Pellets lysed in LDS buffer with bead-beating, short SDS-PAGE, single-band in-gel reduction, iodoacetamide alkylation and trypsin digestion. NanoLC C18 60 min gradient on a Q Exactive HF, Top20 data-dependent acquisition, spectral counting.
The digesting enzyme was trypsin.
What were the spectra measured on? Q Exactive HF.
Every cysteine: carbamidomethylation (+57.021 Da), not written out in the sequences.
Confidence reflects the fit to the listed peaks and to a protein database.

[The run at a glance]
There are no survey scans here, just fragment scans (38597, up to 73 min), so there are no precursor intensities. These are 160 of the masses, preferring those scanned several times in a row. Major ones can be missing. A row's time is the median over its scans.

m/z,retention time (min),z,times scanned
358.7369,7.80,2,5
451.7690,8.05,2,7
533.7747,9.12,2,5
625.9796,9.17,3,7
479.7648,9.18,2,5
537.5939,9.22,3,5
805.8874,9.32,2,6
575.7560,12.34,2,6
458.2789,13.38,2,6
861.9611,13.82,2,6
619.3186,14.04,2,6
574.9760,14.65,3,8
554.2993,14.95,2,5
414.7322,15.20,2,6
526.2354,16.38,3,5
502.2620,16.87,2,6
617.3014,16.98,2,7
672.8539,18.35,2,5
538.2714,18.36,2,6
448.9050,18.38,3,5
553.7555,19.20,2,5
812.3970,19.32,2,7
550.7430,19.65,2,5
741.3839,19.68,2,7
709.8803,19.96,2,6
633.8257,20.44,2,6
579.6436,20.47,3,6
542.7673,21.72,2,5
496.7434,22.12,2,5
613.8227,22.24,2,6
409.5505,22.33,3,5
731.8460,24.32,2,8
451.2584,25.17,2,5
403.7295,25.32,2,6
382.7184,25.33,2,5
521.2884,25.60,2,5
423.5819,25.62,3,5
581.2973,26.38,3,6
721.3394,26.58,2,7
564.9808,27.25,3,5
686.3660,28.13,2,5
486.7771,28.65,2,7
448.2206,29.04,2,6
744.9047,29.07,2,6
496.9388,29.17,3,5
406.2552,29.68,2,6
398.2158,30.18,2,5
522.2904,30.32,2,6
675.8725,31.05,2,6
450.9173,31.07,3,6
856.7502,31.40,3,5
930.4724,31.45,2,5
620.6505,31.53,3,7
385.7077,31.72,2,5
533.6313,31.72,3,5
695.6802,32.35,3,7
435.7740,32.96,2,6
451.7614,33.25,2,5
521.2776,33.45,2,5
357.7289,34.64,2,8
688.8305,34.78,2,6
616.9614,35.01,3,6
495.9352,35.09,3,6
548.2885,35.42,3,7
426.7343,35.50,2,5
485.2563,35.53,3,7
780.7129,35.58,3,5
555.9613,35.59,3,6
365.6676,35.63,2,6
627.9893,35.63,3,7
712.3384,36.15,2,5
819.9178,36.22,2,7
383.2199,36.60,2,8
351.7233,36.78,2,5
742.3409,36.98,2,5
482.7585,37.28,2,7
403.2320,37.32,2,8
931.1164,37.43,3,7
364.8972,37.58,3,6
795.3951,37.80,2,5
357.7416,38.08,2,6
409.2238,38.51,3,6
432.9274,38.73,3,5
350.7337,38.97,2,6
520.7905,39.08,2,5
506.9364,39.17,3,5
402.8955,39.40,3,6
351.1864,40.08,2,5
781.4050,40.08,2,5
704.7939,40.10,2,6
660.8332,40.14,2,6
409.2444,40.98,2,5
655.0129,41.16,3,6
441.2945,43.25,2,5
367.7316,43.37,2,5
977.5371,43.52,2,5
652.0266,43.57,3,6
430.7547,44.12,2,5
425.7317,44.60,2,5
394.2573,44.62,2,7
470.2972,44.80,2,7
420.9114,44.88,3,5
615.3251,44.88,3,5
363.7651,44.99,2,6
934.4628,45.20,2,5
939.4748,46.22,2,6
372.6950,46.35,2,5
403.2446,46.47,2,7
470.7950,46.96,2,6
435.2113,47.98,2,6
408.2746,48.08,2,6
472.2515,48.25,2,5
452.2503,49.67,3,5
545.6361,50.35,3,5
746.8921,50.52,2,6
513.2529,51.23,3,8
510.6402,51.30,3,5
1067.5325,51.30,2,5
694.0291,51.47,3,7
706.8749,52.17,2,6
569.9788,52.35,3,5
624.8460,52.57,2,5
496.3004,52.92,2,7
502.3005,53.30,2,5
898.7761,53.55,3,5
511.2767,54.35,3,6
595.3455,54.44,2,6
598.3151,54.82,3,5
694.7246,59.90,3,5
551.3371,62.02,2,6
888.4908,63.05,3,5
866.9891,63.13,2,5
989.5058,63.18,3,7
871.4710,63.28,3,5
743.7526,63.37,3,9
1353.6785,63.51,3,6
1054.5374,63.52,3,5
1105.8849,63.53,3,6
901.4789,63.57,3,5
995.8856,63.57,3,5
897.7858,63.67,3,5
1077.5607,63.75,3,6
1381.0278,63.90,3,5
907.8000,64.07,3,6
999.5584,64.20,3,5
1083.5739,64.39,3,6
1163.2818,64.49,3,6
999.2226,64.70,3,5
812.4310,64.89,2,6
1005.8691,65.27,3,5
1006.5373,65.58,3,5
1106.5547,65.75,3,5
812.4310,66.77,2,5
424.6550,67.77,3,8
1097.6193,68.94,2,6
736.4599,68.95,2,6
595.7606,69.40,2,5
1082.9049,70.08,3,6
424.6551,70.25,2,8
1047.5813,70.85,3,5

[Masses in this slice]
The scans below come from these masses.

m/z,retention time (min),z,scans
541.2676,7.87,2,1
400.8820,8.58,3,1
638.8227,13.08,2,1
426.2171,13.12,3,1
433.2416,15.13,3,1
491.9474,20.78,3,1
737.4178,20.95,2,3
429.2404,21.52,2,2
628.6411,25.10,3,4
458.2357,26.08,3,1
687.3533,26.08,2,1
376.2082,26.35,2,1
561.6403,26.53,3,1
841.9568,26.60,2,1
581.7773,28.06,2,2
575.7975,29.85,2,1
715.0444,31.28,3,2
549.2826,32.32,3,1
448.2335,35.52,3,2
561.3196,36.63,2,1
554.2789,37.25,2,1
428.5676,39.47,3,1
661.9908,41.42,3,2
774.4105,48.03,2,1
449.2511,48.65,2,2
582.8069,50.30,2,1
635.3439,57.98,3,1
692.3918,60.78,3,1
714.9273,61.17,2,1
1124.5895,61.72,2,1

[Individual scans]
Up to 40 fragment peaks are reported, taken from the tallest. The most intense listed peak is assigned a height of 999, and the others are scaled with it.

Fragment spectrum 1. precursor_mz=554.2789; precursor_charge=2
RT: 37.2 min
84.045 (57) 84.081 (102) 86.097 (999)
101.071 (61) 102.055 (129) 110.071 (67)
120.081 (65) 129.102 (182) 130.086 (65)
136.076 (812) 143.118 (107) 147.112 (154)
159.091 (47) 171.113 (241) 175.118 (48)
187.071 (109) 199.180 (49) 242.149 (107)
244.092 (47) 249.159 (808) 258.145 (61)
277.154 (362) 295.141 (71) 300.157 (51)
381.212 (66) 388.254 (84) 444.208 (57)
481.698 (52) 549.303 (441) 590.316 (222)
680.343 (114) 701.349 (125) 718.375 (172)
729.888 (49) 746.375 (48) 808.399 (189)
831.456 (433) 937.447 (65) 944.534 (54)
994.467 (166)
Sequences that fit:
  LGEGAMPASFK (almost certain, 99%)
Assigned peaks: 84.045 is imm. E-H2O, 84.081 is imm. K-NH3, 86.097 is imm. L/I, 102.055 is imm. E, 120.081 is imm. F, 129.102 is y1-H2O, 130.086 is y1-NH3, 143.118 is a2, 147.112 is y1, 171.113 is b2, 187.071 is int GE, 244.092 is int GEG, 277.154 is y2-NH3, 300.157 is b3, 381.212 is y3, 549.303 is y5, 680.343 is y6, 808.399 is y8, 937.447 is y9, 994.467 is y10

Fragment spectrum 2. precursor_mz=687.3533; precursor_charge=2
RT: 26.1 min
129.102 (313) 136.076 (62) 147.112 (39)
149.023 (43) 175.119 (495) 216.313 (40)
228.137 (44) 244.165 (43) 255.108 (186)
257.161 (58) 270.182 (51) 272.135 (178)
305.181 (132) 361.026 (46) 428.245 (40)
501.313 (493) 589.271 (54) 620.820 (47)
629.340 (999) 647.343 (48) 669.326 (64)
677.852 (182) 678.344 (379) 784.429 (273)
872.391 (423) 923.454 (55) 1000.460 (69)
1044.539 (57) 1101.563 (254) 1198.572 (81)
Sequences that fit:
  DRGPYPADQVVR via the M+1 peak (almost certain, 99%)
Assigned peaks: 136.076 is imm. Y, 175.119 is y1, 255.108 is b2-NH3, 257.161 is y2-NH3, 272.135 is b2, 501.313 is y4, 589.271 is b5, 620.820 is y11-NH3²⁺, 629.340 is y11²⁺, 677.852 is parent-H2O²⁺, 678.344 is parent-NH3²⁺, 784.429 is y7, 872.391 is b8, 1000.460 is b9, 1044.539 is y9, 1101.563 is y10, 1198.572 is b11

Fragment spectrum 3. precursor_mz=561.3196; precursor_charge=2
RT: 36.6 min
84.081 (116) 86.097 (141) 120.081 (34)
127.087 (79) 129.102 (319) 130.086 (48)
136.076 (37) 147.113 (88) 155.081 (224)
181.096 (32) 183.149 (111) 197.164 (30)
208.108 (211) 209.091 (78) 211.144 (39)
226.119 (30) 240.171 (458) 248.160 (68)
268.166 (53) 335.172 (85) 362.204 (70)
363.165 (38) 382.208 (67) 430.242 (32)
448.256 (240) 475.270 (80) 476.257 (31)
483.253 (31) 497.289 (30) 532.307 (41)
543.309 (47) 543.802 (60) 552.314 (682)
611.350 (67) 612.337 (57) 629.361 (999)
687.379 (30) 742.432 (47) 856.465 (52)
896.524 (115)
Sequences that fit:
  QPGPIPGLNTK (highly likely, 85%)
  QPGPLPGLNTK (less likely, 15%)
Assigned peaks (top candidate): 84.081 is imm. K-NH3, 86.097 is imm. L/I, 127.087 is int PG-CO, 129.102 is y1-H2O, 130.086 is y1-NH3, 147.113 is y1, 155.081 is int PG, 183.149 is int PI-CO, 208.108 is b2-H2O, 209.091 is b2-NH3, 211.144 is int PI, 226.119 is b2, 248.160 is y2, 268.166 is int GPI, 362.204 is y3, 363.165 is b4-NH3, 382.208 is int PGLN, 475.270 is b5-H2O, 476.257 is b5-NH3, 483.253 is int PGLNT, 497.289 is y10²⁺, 532.307 is y5, 552.314 is parent-H2O²⁺, 611.350 is y6-H2O, 612.337 is y6-NH3, 629.361 is y6, 856.465 is b9-H2O, 896.524 is y9

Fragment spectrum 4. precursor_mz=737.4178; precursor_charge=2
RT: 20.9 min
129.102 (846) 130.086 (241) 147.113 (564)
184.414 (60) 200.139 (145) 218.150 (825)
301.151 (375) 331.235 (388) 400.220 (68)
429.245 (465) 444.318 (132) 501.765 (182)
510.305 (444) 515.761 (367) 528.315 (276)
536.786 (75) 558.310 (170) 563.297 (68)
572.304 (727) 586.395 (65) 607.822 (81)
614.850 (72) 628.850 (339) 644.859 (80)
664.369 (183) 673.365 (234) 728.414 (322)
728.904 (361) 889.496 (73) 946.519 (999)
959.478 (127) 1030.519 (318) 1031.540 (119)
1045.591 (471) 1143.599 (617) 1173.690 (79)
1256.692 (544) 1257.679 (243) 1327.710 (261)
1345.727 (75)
Sequences that fit:
  KGDKVGSSEAALLAK (almost certain, 99%)
Assigned peaks: 129.102 is y1-H2O, 130.086 is y1-NH3, 147.113 is y1, 200.139 is y2-H2O, 218.150 is y2, 301.151 is b3, 331.235 is y3, 400.220 is int GDKV, 429.245 is b4, 444.318 is y4, 510.305 is b5-H2O, 515.761 is b11²⁺, 528.315 is b5, 563.297 is b12-H2O²⁺, 572.304 is b12²⁺, 586.395 is y6, 628.850 is b13²⁺, 644.859 is y13²⁺, 664.369 is b14²⁺, 673.365 is y14²⁺, 728.414 is parent-H2O²⁺, 728.904 is parent-NH3²⁺, 889.496 is y9, 946.519 is y10, 959.478 is b10, 1030.519 is b11, 1045.591 is y11, 1143.599 is b12, 1173.690 is y12, 1256.692 is b13, 1327.710 is b14, 1345.727 is y14

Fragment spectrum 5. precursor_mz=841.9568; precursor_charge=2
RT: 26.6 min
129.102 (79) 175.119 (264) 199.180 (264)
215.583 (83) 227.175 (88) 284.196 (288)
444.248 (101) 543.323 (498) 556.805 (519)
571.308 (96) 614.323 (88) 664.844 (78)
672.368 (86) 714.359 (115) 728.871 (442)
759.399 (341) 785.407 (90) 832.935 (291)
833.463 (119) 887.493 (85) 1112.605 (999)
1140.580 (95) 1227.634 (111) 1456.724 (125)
Sequences that fit:
  LIGATDPQKSEPGTIR (almost certain, 99%)
Assigned peaks: 175.119 is y1, 199.180 is a2, 227.175 is b2, 284.196 is b3, 444.248 is y8²⁺, 543.323 is y5, 556.805 is y10²⁺, 571.308 is b6, 614.323 is y11²⁺, 664.844 is y12²⁺, 672.368 is y6, 728.871 is y14²⁺, 759.399 is y7, 785.407 is y15²⁺, 887.493 is y8, 1112.605 is y10, 1140.580 is b11, 1227.634 is y11, 1456.724 is y14

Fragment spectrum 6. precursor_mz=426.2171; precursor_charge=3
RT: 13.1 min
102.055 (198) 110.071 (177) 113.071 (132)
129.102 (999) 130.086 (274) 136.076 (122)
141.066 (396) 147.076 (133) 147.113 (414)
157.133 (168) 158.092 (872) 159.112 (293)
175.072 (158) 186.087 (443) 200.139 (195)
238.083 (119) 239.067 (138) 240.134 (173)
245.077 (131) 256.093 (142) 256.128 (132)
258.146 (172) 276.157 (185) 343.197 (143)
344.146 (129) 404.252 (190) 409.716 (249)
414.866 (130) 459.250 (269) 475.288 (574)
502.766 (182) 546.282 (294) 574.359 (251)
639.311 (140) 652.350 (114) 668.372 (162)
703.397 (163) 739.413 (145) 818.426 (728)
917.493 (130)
Sequences that fit: none found

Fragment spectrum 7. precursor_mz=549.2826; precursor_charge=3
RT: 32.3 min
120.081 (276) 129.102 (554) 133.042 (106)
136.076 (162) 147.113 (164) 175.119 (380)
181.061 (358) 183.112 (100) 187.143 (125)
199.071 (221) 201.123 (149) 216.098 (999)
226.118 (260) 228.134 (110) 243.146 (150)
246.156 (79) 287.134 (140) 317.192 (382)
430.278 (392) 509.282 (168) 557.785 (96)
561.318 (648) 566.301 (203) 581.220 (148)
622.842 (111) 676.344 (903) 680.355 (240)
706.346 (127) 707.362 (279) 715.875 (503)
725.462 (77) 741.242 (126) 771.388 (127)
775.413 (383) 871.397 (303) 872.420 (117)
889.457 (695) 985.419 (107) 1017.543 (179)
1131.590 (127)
Sequences that fit:
  SQADINKNVDMIAAR (almost certain, 99%)
Assigned peaks: 175.119 is y1, 199.071 is b2-NH3, 216.098 is b2, 228.134 is int IN, 243.146 is int NK, 246.156 is y2, 287.134 is b3, 317.192 is y3, 430.278 is y4, 509.282 is y9²⁺, 557.785 is y10-NH3²⁺, 561.318 is y5, 566.301 is y10²⁺, 622.842 is y11²⁺, 676.344 is y6, 680.355 is y12²⁺, 707.362 is y13-NH3²⁺, 715.875 is y13²⁺, 771.388 is y14-NH3²⁺, 775.413 is y7, 889.457 is y8, 1017.543 is y9, 1131.590 is y10

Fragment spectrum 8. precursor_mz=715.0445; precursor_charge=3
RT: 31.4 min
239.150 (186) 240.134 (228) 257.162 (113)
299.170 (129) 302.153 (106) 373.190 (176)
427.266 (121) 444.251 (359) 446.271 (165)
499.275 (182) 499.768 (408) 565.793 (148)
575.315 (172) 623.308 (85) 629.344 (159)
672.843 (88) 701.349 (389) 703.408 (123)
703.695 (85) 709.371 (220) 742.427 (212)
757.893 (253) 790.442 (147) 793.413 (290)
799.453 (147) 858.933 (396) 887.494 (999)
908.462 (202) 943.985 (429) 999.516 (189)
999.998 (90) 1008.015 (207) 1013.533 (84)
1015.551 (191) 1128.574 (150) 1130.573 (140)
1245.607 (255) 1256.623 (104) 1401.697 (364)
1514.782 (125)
Sequences that fit: no reliable match

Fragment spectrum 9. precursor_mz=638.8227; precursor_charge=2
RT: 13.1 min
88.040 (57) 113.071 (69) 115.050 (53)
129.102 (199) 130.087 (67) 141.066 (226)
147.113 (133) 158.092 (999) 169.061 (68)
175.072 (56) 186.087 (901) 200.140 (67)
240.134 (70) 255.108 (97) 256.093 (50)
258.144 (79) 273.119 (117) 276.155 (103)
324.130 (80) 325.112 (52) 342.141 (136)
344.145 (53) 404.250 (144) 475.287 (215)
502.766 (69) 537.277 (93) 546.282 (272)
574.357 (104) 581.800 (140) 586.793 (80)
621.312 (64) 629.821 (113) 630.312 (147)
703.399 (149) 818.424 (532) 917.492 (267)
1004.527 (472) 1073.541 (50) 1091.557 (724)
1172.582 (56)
Sequences that fit: not identified

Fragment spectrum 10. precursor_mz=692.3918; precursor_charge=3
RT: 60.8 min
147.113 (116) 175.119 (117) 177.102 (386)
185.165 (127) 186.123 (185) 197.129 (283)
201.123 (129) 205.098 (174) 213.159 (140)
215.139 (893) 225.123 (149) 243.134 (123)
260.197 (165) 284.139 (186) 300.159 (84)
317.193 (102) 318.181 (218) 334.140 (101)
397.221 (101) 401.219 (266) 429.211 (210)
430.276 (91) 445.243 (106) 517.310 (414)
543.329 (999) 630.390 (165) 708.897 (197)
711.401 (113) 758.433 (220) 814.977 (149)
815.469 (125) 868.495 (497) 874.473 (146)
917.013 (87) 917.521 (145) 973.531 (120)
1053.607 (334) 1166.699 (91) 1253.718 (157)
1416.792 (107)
Sequences that fit:
  EIGFIVYSIGKPLDPWLK (almost certain, 99%)
Assigned peaks: 147.113 is y1, 177.102 is int GF-CO, 185.165 is int IV-CO, 186.123 is int GK, 201.123 is int SI, 205.098 is int GF, 213.159 is int IV, 215.139 is a2, 225.123 is b2-H2O, 243.134 is b2, 260.197 is y2, 284.139 is int PW, 300.159 is b3, 318.181 is int IGF, 397.221 is int PWL, 429.211 is b4-H2O, 543.329 is y4, 708.897 is y12²⁺, 758.433 is y13²⁺, 814.977 is y14²⁺, 868.495 is y7, 917.013 is y16²⁺, 917.521 is y16²⁺ M+1, 1053.607 is y9, 1166.699 is y10, 1253.718 is y11, 1416.792 is y12

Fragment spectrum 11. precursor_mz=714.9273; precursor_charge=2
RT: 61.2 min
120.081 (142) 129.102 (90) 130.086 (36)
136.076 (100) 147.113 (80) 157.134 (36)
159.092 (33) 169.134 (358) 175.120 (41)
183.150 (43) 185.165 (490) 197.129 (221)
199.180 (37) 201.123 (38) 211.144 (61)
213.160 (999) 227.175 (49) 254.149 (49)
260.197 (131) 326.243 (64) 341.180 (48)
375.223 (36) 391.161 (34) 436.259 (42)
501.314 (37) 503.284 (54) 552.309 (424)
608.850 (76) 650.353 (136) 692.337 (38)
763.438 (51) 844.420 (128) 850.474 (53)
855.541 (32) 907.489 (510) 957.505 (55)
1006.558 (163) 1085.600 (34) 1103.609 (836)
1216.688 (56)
Sequences that fit: unknown

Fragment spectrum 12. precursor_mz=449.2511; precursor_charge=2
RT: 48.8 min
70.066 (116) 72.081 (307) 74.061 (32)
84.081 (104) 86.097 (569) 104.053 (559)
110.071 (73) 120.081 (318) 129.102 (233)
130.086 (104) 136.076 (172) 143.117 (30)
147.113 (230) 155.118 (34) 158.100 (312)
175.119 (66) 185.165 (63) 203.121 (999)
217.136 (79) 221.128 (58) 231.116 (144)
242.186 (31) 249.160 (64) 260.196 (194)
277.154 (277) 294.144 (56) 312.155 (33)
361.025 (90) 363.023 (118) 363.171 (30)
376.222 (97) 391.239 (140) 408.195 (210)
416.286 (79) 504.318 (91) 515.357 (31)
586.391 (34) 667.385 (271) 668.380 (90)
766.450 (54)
Sequences that fit:
  MVYLMIK (almost certain, 99%)
Assigned peaks: 72.081 is imm. V, 84.081 is imm. K-NH3, 86.097 is imm. L/I, 104.053 is imm. M, 129.102 is y1-H2O, 130.086 is y1-NH3, 136.076 is imm. Y, 147.113 is y1, 203.121 is a2, 231.116 is b2, 242.186 is y2-H2O, 249.160 is int YL-CO, 260.196 is y2, 277.154 is int YL, 376.222 is int VYL, 391.239 is y3, 408.195 is int YLM, 504.318 is y4, 667.385 is y5, 766.450 is y6

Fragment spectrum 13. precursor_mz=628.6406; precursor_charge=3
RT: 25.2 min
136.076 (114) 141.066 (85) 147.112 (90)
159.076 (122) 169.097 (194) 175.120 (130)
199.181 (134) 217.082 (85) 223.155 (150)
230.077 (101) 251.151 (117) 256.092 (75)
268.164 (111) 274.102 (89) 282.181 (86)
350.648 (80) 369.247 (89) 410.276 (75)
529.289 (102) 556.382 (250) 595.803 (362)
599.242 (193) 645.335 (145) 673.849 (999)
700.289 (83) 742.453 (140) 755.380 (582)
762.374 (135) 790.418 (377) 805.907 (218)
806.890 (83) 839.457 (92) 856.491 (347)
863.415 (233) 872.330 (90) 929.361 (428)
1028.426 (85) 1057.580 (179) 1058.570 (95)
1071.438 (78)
Sequences that fit:
  HICGMTGDGVNDAPALKK (almost certain, 99%)
Assigned peaks: 147.112 is y1, 223.155 is a2, 230.077 is int GDG, 251.151 is b2, 256.092 is int TGD-H2O, 274.102 is int TGD, 282.181 is int PAL, 350.648 is b6²⁺, 410.276 is int PALK, 556.382 is y5, 599.242 is b5, 700.289 is b6, 742.453 is y7, 839.457 is y8-NH3, 856.491 is y8, 872.330 is b8, 929.361 is b9, 1028.426 is b10

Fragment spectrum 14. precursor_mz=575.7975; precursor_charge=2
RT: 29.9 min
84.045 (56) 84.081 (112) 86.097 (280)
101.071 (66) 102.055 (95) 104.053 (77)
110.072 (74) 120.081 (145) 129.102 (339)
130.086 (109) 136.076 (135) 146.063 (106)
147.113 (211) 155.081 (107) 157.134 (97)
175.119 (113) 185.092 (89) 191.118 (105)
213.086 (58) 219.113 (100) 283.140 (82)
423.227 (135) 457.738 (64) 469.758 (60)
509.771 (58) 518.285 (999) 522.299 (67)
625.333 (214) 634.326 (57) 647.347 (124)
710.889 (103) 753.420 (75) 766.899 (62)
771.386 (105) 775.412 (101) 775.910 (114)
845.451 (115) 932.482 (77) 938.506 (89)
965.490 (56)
Sequences that fit:
  AFSPTTINSGR (more likely than not, 70%)
Assigned peaks: 86.097 is imm. L/I, 120.081 is imm. F, 175.119 is y1, 191.118 is a2, 219.113 is b2, 423.227 is y8²⁺, 457.738 is y9-H2O²⁺, 647.347 is y6, 845.451 is y8, 932.482 is y9

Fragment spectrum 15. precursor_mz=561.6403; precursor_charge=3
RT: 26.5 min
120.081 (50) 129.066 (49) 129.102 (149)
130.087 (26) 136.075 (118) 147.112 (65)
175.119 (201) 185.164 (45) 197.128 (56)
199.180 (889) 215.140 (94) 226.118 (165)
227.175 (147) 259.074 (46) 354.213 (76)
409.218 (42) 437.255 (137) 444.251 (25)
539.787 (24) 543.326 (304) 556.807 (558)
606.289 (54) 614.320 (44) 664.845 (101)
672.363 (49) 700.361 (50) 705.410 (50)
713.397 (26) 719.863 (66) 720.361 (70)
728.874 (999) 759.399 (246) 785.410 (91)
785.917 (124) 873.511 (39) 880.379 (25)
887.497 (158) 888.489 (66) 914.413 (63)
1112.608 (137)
The same neutral mass as scan 5, at another charge and at about the same time. The peaks in common include scan 5's y8, y8²⁺, y10, y10²⁺, y11²⁺, y12²⁺, y14²⁺ and y15²⁺.
Sequences that fit:
  LIGATDPQKSEPGTIR (almost certain, 99%)
Assigned peaks: 129.066 is int GA, 175.119 is y1, 197.128 is int TI-H2O, 199.180 is a2, 215.140 is int TI, 226.118 is int PQ, 227.175 is b2, 354.213 is int PQK, 444.251 is y8²⁺, 543.326 is y5, 556.807 is y10²⁺, 614.320 is y11²⁺, 664.845 is y12²⁺, 672.363 is y6, 700.361 is y13²⁺, 719.863 is y14-H2O²⁺, 720.361 is y14-NH3²⁺, 728.874 is y14²⁺, 759.399 is y7, 785.410 is y15²⁺, 785.917 is y15²⁺ M+1, 887.497 is y8, 1112.608 is y10

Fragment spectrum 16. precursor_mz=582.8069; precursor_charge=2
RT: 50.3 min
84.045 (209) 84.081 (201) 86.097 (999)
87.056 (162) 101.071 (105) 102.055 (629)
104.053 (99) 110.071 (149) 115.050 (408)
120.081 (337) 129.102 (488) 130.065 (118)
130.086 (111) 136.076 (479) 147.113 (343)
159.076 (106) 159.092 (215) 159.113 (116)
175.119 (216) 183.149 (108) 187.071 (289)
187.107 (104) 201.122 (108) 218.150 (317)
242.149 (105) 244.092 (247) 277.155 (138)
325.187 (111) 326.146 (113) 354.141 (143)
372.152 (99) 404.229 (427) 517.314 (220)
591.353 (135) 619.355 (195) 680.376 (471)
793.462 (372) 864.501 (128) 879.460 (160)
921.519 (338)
Sequences that fit:
  GGEGAIYLWAK (almost certain, 99%)
Assigned peaks: 84.045 is imm. E-H2O, 84.081 is imm. K-NH3, 86.097 is imm. L/I, 87.056 is a2, 102.055 is imm. E, 115.050 is b2, 129.102 is y1-H2O, 130.086 is y1-NH3, 136.076 is imm. Y, 147.113 is y1, 159.076 is int GE-CO, 159.092 is imm. W, 187.071 is int GE, 201.122 is y2-NH3, 218.150 is y2, 242.149 is int GAI, 244.092 is b3, 277.155 is int IY, 354.141 is b5-H2O, 372.152 is b5, 404.229 is y3, 517.314 is y4, 680.376 is y5, 793.462 is y6, 864.501 is y7, 921.519 is y8

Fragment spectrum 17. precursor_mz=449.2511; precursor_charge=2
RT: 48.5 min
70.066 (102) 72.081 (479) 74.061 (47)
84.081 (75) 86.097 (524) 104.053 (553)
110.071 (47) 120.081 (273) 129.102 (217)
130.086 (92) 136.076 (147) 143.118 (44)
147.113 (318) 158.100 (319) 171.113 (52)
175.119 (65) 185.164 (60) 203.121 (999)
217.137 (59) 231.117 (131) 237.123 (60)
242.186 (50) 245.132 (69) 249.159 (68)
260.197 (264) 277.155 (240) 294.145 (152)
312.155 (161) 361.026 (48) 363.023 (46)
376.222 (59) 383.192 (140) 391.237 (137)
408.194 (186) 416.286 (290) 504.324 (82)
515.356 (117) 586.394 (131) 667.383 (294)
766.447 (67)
The same precursor as scan 12 and at about the same time. Shared peaks include that scan's b2, y1, y2, y3, y4, y5 and y6.
Sequences that fit:
  MVYLMIK (almost certain, 99%)
Assigned peaks: 72.081 is imm. V, 84.081 is imm. K-NH3, 86.097 is imm. L/I, 104.053 is imm. M, 129.102 is y1-H2O, 130.086 is y1-NH3, 136.076 is imm. Y, 147.113 is y1, 203.121 is a2, 217.137 is int LM-CO, 231.117 is b2, 242.186 is y2-H2O, 245.132 is int LM, 249.159 is int YL-CO, 260.197 is y2, 277.155 is int YL, 376.222 is int VYL, 391.237 is y3, 408.194 is int YLM, 504.324 is y4, 667.383 is y5, 766.447 is y6

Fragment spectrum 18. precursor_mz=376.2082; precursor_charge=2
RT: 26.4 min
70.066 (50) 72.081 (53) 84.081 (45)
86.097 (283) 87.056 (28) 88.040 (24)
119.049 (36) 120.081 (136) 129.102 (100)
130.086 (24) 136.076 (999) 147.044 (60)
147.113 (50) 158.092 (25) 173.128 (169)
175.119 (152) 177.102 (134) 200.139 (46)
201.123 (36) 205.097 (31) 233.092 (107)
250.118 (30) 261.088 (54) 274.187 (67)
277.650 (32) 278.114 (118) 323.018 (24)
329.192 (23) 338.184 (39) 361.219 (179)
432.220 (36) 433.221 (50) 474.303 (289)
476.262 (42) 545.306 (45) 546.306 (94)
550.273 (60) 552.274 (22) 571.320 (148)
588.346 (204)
Sequences that fit:
  YGGLSVR (highly likely, 85%)
Assigned peaks: 72.081 is imm. V, 86.097 is imm. L/I, 136.076 is imm. Y, 158.092 is y1-NH3, 173.128 is int LS-CO, 175.119 is y1, 201.123 is int LS, 250.118 is a3, 274.187 is y2, 278.114 is b3, 361.219 is y3, 474.303 is y4, 571.320 is y6-NH3, 588.346 is y6

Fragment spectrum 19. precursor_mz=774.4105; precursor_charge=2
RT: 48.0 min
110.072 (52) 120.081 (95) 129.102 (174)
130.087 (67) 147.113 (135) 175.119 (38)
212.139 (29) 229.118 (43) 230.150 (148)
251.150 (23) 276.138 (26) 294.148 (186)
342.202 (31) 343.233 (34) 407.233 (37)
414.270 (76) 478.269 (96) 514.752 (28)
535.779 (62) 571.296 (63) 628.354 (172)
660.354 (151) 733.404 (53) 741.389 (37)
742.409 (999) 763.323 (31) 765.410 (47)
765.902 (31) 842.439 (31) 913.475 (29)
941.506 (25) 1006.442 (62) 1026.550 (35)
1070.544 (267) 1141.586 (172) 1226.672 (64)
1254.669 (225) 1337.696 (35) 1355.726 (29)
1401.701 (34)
Sequences that fit:
  LDLAGRDLTDALM[+15.9949]K (almost certain, 98%)
Assigned peaks: 129.102 is y1-H2O, 130.087 is y1-NH3, 147.113 is y1, 229.118 is b2, 230.150 is y2-CH4SO, 276.138 is y2-H2O, 294.148 is y2, 342.202 is b3, 343.233 is y3-CH4SO, 407.233 is y3, 414.270 is y4-CH4SO, 478.269 is y4, 535.779 is b10²⁺, 571.296 is b11²⁺, 628.354 is y12-CH4SO²⁺, 660.354 is y12²⁺, 741.389 is b7, 742.409 is parent-CH4SO²⁺, 765.410 is parent-H2O²⁺, 765.902 is parent-NH3²⁺, 1070.544 is b10, 1141.586 is b11, 1226.672 is a12, 1254.669 is b12, 1401.701 is b13

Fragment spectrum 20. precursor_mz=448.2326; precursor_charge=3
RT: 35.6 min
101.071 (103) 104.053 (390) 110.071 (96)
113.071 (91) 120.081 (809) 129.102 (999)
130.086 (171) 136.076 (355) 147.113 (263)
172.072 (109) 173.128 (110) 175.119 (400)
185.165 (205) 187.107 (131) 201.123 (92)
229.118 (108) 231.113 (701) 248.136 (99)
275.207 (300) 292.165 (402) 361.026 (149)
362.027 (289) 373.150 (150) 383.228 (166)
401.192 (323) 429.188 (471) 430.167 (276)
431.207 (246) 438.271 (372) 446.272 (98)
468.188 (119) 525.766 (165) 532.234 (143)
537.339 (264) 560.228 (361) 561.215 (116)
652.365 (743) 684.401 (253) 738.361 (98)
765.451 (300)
Sequences that fit: not identified

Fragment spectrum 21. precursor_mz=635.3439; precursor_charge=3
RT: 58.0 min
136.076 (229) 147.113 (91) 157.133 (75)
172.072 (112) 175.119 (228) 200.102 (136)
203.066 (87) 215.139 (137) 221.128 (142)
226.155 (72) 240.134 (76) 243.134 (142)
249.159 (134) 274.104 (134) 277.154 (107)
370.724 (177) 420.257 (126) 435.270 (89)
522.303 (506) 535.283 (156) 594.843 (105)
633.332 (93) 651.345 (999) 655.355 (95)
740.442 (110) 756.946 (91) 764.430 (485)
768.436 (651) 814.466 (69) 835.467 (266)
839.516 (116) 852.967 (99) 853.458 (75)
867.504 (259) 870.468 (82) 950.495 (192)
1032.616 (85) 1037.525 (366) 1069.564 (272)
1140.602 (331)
Sequences that fit:
  AQLREGLVSDAIESFIR (almost certain, 99%)
Assigned peaks: 175.119 is y1, 200.102 is b2, 203.066 is int SD, 215.139 is int IE-CO, 243.134 is int IE, 274.104 is int SDA, 435.270 is y3, 522.303 is y4, 535.283 is b10²⁺, 633.332 is y5-H2O, 651.345 is y5, 655.355 is b6, 740.442 is a7, 764.430 is y6, 768.436 is b7, 835.467 is y7, 852.967 is y15²⁺, 867.504 is b8, 950.495 is y8, 1037.525 is y9, 1069.564 is b10, 1140.602 is b11

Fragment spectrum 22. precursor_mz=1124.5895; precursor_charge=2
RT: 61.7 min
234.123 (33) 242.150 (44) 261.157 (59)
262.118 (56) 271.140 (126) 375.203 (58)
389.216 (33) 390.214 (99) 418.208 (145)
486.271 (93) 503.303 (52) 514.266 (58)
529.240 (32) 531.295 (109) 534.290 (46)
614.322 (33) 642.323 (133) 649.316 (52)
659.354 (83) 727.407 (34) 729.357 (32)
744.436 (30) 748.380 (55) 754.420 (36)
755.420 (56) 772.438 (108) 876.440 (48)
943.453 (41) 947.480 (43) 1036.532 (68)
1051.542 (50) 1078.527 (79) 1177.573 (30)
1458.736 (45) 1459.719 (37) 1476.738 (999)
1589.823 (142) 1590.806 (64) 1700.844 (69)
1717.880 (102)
Sequences that fit:
  GVNFIQIPTTVMAQVDSSVGGK (almost certain, 99%)
Assigned peaks: 234.123 is int NF-CO, 242.150 is int IQ, 261.157 is y3, 262.118 is int NF, 271.140 is b3, 375.203 is int NFI, 389.216 is int FIQ, 390.214 is a4, 418.208 is b4, 514.266 is b5-NH3, 531.295 is b5, 534.290 is y6, 642.323 is b6-NH3, 649.316 is y7, 659.354 is b6, 744.436 is a7, 748.380 is y8, 754.420 is b7-H2O, 755.420 is b7-NH3, 772.438 is b7, 876.440 is y9, 947.480 is y10, 1078.527 is y11, 1177.573 is y12, 1458.736 is y15-H2O, 1459.719 is y15-NH3, 1476.738 is y15, 1589.823 is y16, 1700.844 is y17-NH3, 1717.880 is y17

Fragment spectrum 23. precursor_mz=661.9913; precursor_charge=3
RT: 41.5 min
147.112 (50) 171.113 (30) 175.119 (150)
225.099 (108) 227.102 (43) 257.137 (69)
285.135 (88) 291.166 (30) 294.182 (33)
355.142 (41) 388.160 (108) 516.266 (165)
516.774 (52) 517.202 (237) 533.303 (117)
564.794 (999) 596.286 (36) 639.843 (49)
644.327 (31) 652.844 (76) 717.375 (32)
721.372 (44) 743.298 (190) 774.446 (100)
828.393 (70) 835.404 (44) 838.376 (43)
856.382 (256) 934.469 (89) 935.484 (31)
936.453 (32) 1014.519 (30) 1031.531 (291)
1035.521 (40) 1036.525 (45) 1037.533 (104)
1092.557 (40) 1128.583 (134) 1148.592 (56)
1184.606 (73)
Sequences that fit:
  SQ[+0.9840]YHPELPPCLQGTTVR (highly likely, 95%)
Assigned peaks: 175.119 is y1, 227.102 is int PE, 355.142 is int PPC, 516.266 is y9²⁺, 517.202 is b4, 533.303 is y5, 564.794 is y10²⁺, 596.286 is int PPCLQ, 743.298 is b6, 774.446 is y7, 838.376 is b7-H2O, 856.382 is b7, 934.469 is y8, 1031.531 is y9, 1128.583 is y10

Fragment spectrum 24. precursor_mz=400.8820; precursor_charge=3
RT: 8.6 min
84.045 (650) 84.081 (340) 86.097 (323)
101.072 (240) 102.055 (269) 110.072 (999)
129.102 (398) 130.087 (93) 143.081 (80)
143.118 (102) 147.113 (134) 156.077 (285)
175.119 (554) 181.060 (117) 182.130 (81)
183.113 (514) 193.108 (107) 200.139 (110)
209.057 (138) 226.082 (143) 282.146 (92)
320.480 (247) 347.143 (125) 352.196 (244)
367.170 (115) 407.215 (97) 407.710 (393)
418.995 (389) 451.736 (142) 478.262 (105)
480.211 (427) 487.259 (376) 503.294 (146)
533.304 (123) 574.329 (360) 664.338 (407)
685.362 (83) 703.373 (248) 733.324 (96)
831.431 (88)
Sequences that fit:
  QVAAQEAERAK (almost certain, 99%)
Assigned peaks: 84.045 is imm. E-H2O, 84.081 is imm. K-NH3, 101.072 is a1, 102.055 is imm. E, 129.102 is y1-H2O, 130.087 is y1-NH3, 147.113 is y1, 200.139 is a2, 282.146 is b3-NH3, 407.215 is y7-H2O²⁺, 407.710 is y7-NH3²⁺, 451.736 is y8²⁺, 487.259 is y9²⁺, 503.294 is y4, 574.329 is y5, 685.362 is y6-H2O, 703.373 is y6, 831.431 is y7

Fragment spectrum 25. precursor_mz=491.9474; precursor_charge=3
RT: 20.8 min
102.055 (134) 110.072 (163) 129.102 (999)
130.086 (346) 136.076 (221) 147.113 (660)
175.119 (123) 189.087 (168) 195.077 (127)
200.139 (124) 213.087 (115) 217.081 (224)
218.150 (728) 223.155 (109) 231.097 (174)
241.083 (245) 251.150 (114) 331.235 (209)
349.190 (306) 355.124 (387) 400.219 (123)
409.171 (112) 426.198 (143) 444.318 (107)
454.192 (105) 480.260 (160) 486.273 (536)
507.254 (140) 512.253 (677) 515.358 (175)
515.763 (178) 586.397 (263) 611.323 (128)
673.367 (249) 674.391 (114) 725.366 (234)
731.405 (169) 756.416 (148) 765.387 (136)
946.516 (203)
The same neutral mass as scan 4, at another charge and at about the same time. Shared peaks include that scan's b11²⁺, y1, y2, y3, y4, y6, y10 and y14²⁺.
Sequences that fit:
  KGDKVGSSEAALLAK (almost certain, 99%)
Assigned peaks: 102.055 is imm. E, 129.102 is y1-H2O, 130.086 is y1-NH3, 147.113 is y1, 200.139 is y2-H2O, 218.150 is y2, 331.235 is y3, 400.219 is int GDKV, 444.318 is y4, 486.273 is parent-NH3³⁺, 507.254 is b11-NH3²⁺, 515.358 is y5, 515.763 is b11²⁺, 586.397 is y6, 673.367 is y14²⁺, 946.516 is y10
Likely interfering peptide: EENVYMAK, 2+, precursor 492.23. Ions: 349.190 is y3, 512.253 is y4, 611.323 is y5, 725.366 is y6

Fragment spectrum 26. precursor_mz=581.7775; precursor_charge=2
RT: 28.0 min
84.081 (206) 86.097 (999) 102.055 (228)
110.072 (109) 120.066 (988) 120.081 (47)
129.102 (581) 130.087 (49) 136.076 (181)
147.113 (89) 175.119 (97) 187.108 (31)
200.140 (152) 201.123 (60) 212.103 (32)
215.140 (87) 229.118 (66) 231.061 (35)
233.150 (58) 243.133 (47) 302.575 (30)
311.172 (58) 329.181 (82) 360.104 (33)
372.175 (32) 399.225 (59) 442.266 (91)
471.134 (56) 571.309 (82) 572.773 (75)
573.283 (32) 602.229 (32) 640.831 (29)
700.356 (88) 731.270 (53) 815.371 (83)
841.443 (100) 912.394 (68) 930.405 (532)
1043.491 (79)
Sequences that fit:
  AKELEEDDLT (almost certain, 98%)
Assigned peaks: 84.081 is imm. K-NH3, 86.097 is imm. L/I, 102.055 is y1-H2O, 120.066 is y1, 200.140 is b2, 201.123 is int DL-CO, 215.140 is y2-H2O, 229.118 is int DL, 231.061 is int DD, 233.150 is y2, 243.133 is int EL, 311.172 is b3-H2O, 329.181 is b3, 360.104 is int EDD, 372.175 is int ELE, 442.266 is b4, 571.309 is b5, 572.773 is parent-H2O²⁺, 700.356 is b6, 815.371 is b7, 912.394 is b8-H2O, 930.405 is b8, 1043.491 is b9

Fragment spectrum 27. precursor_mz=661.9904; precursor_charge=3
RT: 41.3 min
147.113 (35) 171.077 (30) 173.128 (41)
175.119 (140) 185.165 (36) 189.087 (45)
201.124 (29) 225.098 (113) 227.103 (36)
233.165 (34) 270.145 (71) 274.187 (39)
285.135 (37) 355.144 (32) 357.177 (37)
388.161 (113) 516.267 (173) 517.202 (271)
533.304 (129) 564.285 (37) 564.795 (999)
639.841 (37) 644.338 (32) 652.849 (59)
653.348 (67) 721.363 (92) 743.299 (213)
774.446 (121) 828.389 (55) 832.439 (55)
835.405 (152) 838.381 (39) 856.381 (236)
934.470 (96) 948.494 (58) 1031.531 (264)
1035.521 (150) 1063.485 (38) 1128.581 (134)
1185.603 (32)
Same precursor as scan 23 and at about the same time. Shared peaks include that scan's y1, y5, y7, y8, y9, y9²⁺, y10 and y10²⁺.
Sequences that fit:
  SQ[+0.9840]YHPELPPCLQGTTVR (highly likely, 95%)
Assigned peaks: 173.128 is int TV-CO, 175.119 is y1, 189.087 is a2, 201.124 is int TV, 227.103 is int PE, 274.187 is y2, 355.144 is int PPC, 516.267 is y9²⁺, 517.202 is b4, 533.304 is y5, 564.795 is y10²⁺, 644.338 is y6-NH3, 743.299 is b6, 774.446 is y7, 828.389 is a7, 856.381 is b7, 934.470 is y8, 1031.531 is y9, 1128.581 is y10

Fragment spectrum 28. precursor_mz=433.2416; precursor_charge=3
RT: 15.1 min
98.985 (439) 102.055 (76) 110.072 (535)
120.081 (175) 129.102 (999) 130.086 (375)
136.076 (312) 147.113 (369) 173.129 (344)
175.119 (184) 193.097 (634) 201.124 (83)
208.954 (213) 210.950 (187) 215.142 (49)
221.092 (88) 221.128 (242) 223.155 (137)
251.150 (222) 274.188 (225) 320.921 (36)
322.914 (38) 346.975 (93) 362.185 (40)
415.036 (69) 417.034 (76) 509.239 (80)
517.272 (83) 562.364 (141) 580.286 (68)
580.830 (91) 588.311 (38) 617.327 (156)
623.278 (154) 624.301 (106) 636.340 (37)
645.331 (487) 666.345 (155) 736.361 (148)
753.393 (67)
Sequences that fit:
  HLEENIK[+14.0157]SSVK (highly likely, 85%)
Assigned peaks: 102.055 is imm. E, 110.072 is imm. H, 129.102 is y1-H2O, 130.086 is y1-NH3, 147.113 is y1, 223.155 is a2, 251.150 is b2, 362.185 is b3-H2O, 509.239 is b4, 580.830 is y10²⁺, 623.278 is b5, 736.361 is b6

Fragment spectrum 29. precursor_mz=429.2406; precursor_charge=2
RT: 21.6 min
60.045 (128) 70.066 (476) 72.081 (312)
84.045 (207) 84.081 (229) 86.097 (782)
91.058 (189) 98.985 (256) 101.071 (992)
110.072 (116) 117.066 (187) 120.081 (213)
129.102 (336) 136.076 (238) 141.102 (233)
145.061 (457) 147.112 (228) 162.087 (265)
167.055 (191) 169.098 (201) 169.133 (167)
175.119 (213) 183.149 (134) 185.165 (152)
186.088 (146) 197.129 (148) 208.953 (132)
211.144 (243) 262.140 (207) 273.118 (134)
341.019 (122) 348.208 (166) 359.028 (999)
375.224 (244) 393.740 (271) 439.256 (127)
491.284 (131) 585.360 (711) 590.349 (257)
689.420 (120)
Sequences that fit:
  SGQPLLDK (almost certain, 98%)
Assigned peaks: 60.045 is a1, 70.066 is imm. P, 84.045 is imm. Q-NH3, 84.081 is imm. K-NH3, 86.097 is imm. L/I, 101.071 is imm. Q, 117.066 is a2, 129.102 is y1-H2O, 145.061 is b2, 147.112 is y1, 262.140 is y2, 273.118 is b3, 348.208 is y6-H2O²⁺, 375.224 is y3, 439.256 is int PLLD, 585.360 is y5

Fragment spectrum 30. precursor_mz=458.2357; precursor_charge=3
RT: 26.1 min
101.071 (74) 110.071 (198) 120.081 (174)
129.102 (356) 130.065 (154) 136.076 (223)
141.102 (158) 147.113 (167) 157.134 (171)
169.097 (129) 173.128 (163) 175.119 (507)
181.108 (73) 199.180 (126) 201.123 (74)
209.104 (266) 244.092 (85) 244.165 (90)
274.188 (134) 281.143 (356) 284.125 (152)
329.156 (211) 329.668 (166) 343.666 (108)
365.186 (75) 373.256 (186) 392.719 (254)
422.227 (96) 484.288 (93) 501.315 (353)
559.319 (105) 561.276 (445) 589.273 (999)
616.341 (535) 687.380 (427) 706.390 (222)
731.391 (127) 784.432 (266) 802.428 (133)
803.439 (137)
Sequences that fit:
  DRGPYPADQVVR (almost certain, 99%)
Assigned peaks: 101.071 is imm. Q, 136.076 is imm. Y, 141.102 is int PA-CO, 169.097 is int PA, 175.119 is y1, 244.092 is int DQ, 274.188 is y2, 284.125 is int PAD, 329.156 is b3, 343.666 is b6²⁺, 373.256 is y3, 392.719 is y7²⁺, 484.288 is y4-NH3, 501.315 is y4, 561.276 is a5, 589.273 is b5, 616.341 is y5, 687.380 is y6, 784.432 is y7

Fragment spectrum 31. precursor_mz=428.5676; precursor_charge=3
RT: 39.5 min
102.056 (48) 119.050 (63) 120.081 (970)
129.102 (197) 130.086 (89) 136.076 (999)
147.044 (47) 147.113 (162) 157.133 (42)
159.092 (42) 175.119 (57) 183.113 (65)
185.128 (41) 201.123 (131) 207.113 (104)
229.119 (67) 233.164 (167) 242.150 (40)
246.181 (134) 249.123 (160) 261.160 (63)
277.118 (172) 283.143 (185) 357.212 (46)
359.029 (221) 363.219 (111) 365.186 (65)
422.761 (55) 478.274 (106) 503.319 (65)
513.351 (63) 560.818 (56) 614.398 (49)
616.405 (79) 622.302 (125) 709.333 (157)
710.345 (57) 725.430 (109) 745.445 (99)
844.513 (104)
Sequences that fit:
  YFEVELKEVK (almost certain, 99%)
Assigned peaks: 102.056 is imm. E, 120.081 is imm. F, 129.102 is y1-H2O, 130.086 is y1-NH3, 136.076 is imm. Y, 147.113 is y1, 201.123 is int EV-CO, 229.119 is int EV, 246.181 is y2, 249.123 is int FE-CO, 277.118 is int FE, 283.143 is a2, 357.212 is y3-H2O, 422.761 is y7²⁺, 478.274 is y8-H2O²⁺, 503.319 is y4, 560.818 is y9²⁺, 616.405 is y5, 745.445 is y6, 844.513 is y7

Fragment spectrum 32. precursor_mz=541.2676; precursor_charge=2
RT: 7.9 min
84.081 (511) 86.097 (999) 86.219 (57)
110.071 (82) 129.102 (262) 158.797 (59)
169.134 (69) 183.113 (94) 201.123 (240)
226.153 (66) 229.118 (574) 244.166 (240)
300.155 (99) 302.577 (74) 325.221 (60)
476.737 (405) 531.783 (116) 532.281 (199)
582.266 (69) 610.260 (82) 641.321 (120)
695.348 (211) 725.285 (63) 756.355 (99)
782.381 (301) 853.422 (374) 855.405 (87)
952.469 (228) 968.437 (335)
Sequences that fit:
  IDASANEHPK (almost certain, 99%)
Assigned peaks: 84.081 is imm. K-NH3, 86.097 is imm. L/I, 110.071 is imm. H, 129.102 is y1-H2O, 201.123 is a2, 226.153 is y2-H2O, 229.118 is b2, 244.166 is y2, 300.155 is b3, 695.348 is y6, 782.381 is y7, 853.422 is y8, 968.437 is y9

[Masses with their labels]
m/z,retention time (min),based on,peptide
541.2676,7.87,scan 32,IDASANEHPK
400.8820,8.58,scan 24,QVAAQEAERAK
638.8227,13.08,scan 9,unknown
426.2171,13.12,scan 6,unknown
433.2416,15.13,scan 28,HLEENIK[+14.0157]SSVK
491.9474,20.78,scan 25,KGDKVGSSEAALLAK
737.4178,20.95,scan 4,KGDKVGSSEAALLAK
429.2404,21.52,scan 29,SGQPLLDK
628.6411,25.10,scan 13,HICGMTGDGVNDAPALKK
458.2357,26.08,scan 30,DRGPYPADQVVR
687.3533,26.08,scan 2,DRGPYPADQVVR via the M+1 peak
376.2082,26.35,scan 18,YGGLSVR
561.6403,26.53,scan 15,LIGATDPQKSEPGTIR
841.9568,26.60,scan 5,LIGATDPQKSEPGTIR
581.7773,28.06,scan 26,AKELEEDDLT
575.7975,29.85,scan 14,AFSPTTINSGR (uncertain)
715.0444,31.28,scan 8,unknown
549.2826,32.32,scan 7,SQADINKNVDMIAAR
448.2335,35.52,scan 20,unknown
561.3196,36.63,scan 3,QPGPIPGLNTK
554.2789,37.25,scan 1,LGEGAMPASFK
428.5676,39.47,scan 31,YFEVELKEVK
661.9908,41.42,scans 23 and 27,SQ[+0.9840]YHPELPPCLQGTTVR
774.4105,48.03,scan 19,LDLAGRDLTDALM[+15.9949]K
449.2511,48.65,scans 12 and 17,MVYLMIK
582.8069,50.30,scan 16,GGEGAIYLWAK
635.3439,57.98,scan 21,AQLREGLVSDAIESFIR
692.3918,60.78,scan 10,EIGFIVYSIGKPLDPWLK
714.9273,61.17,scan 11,unknown
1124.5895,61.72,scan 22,GVNFIQIPTTVMAQVDSSVGGK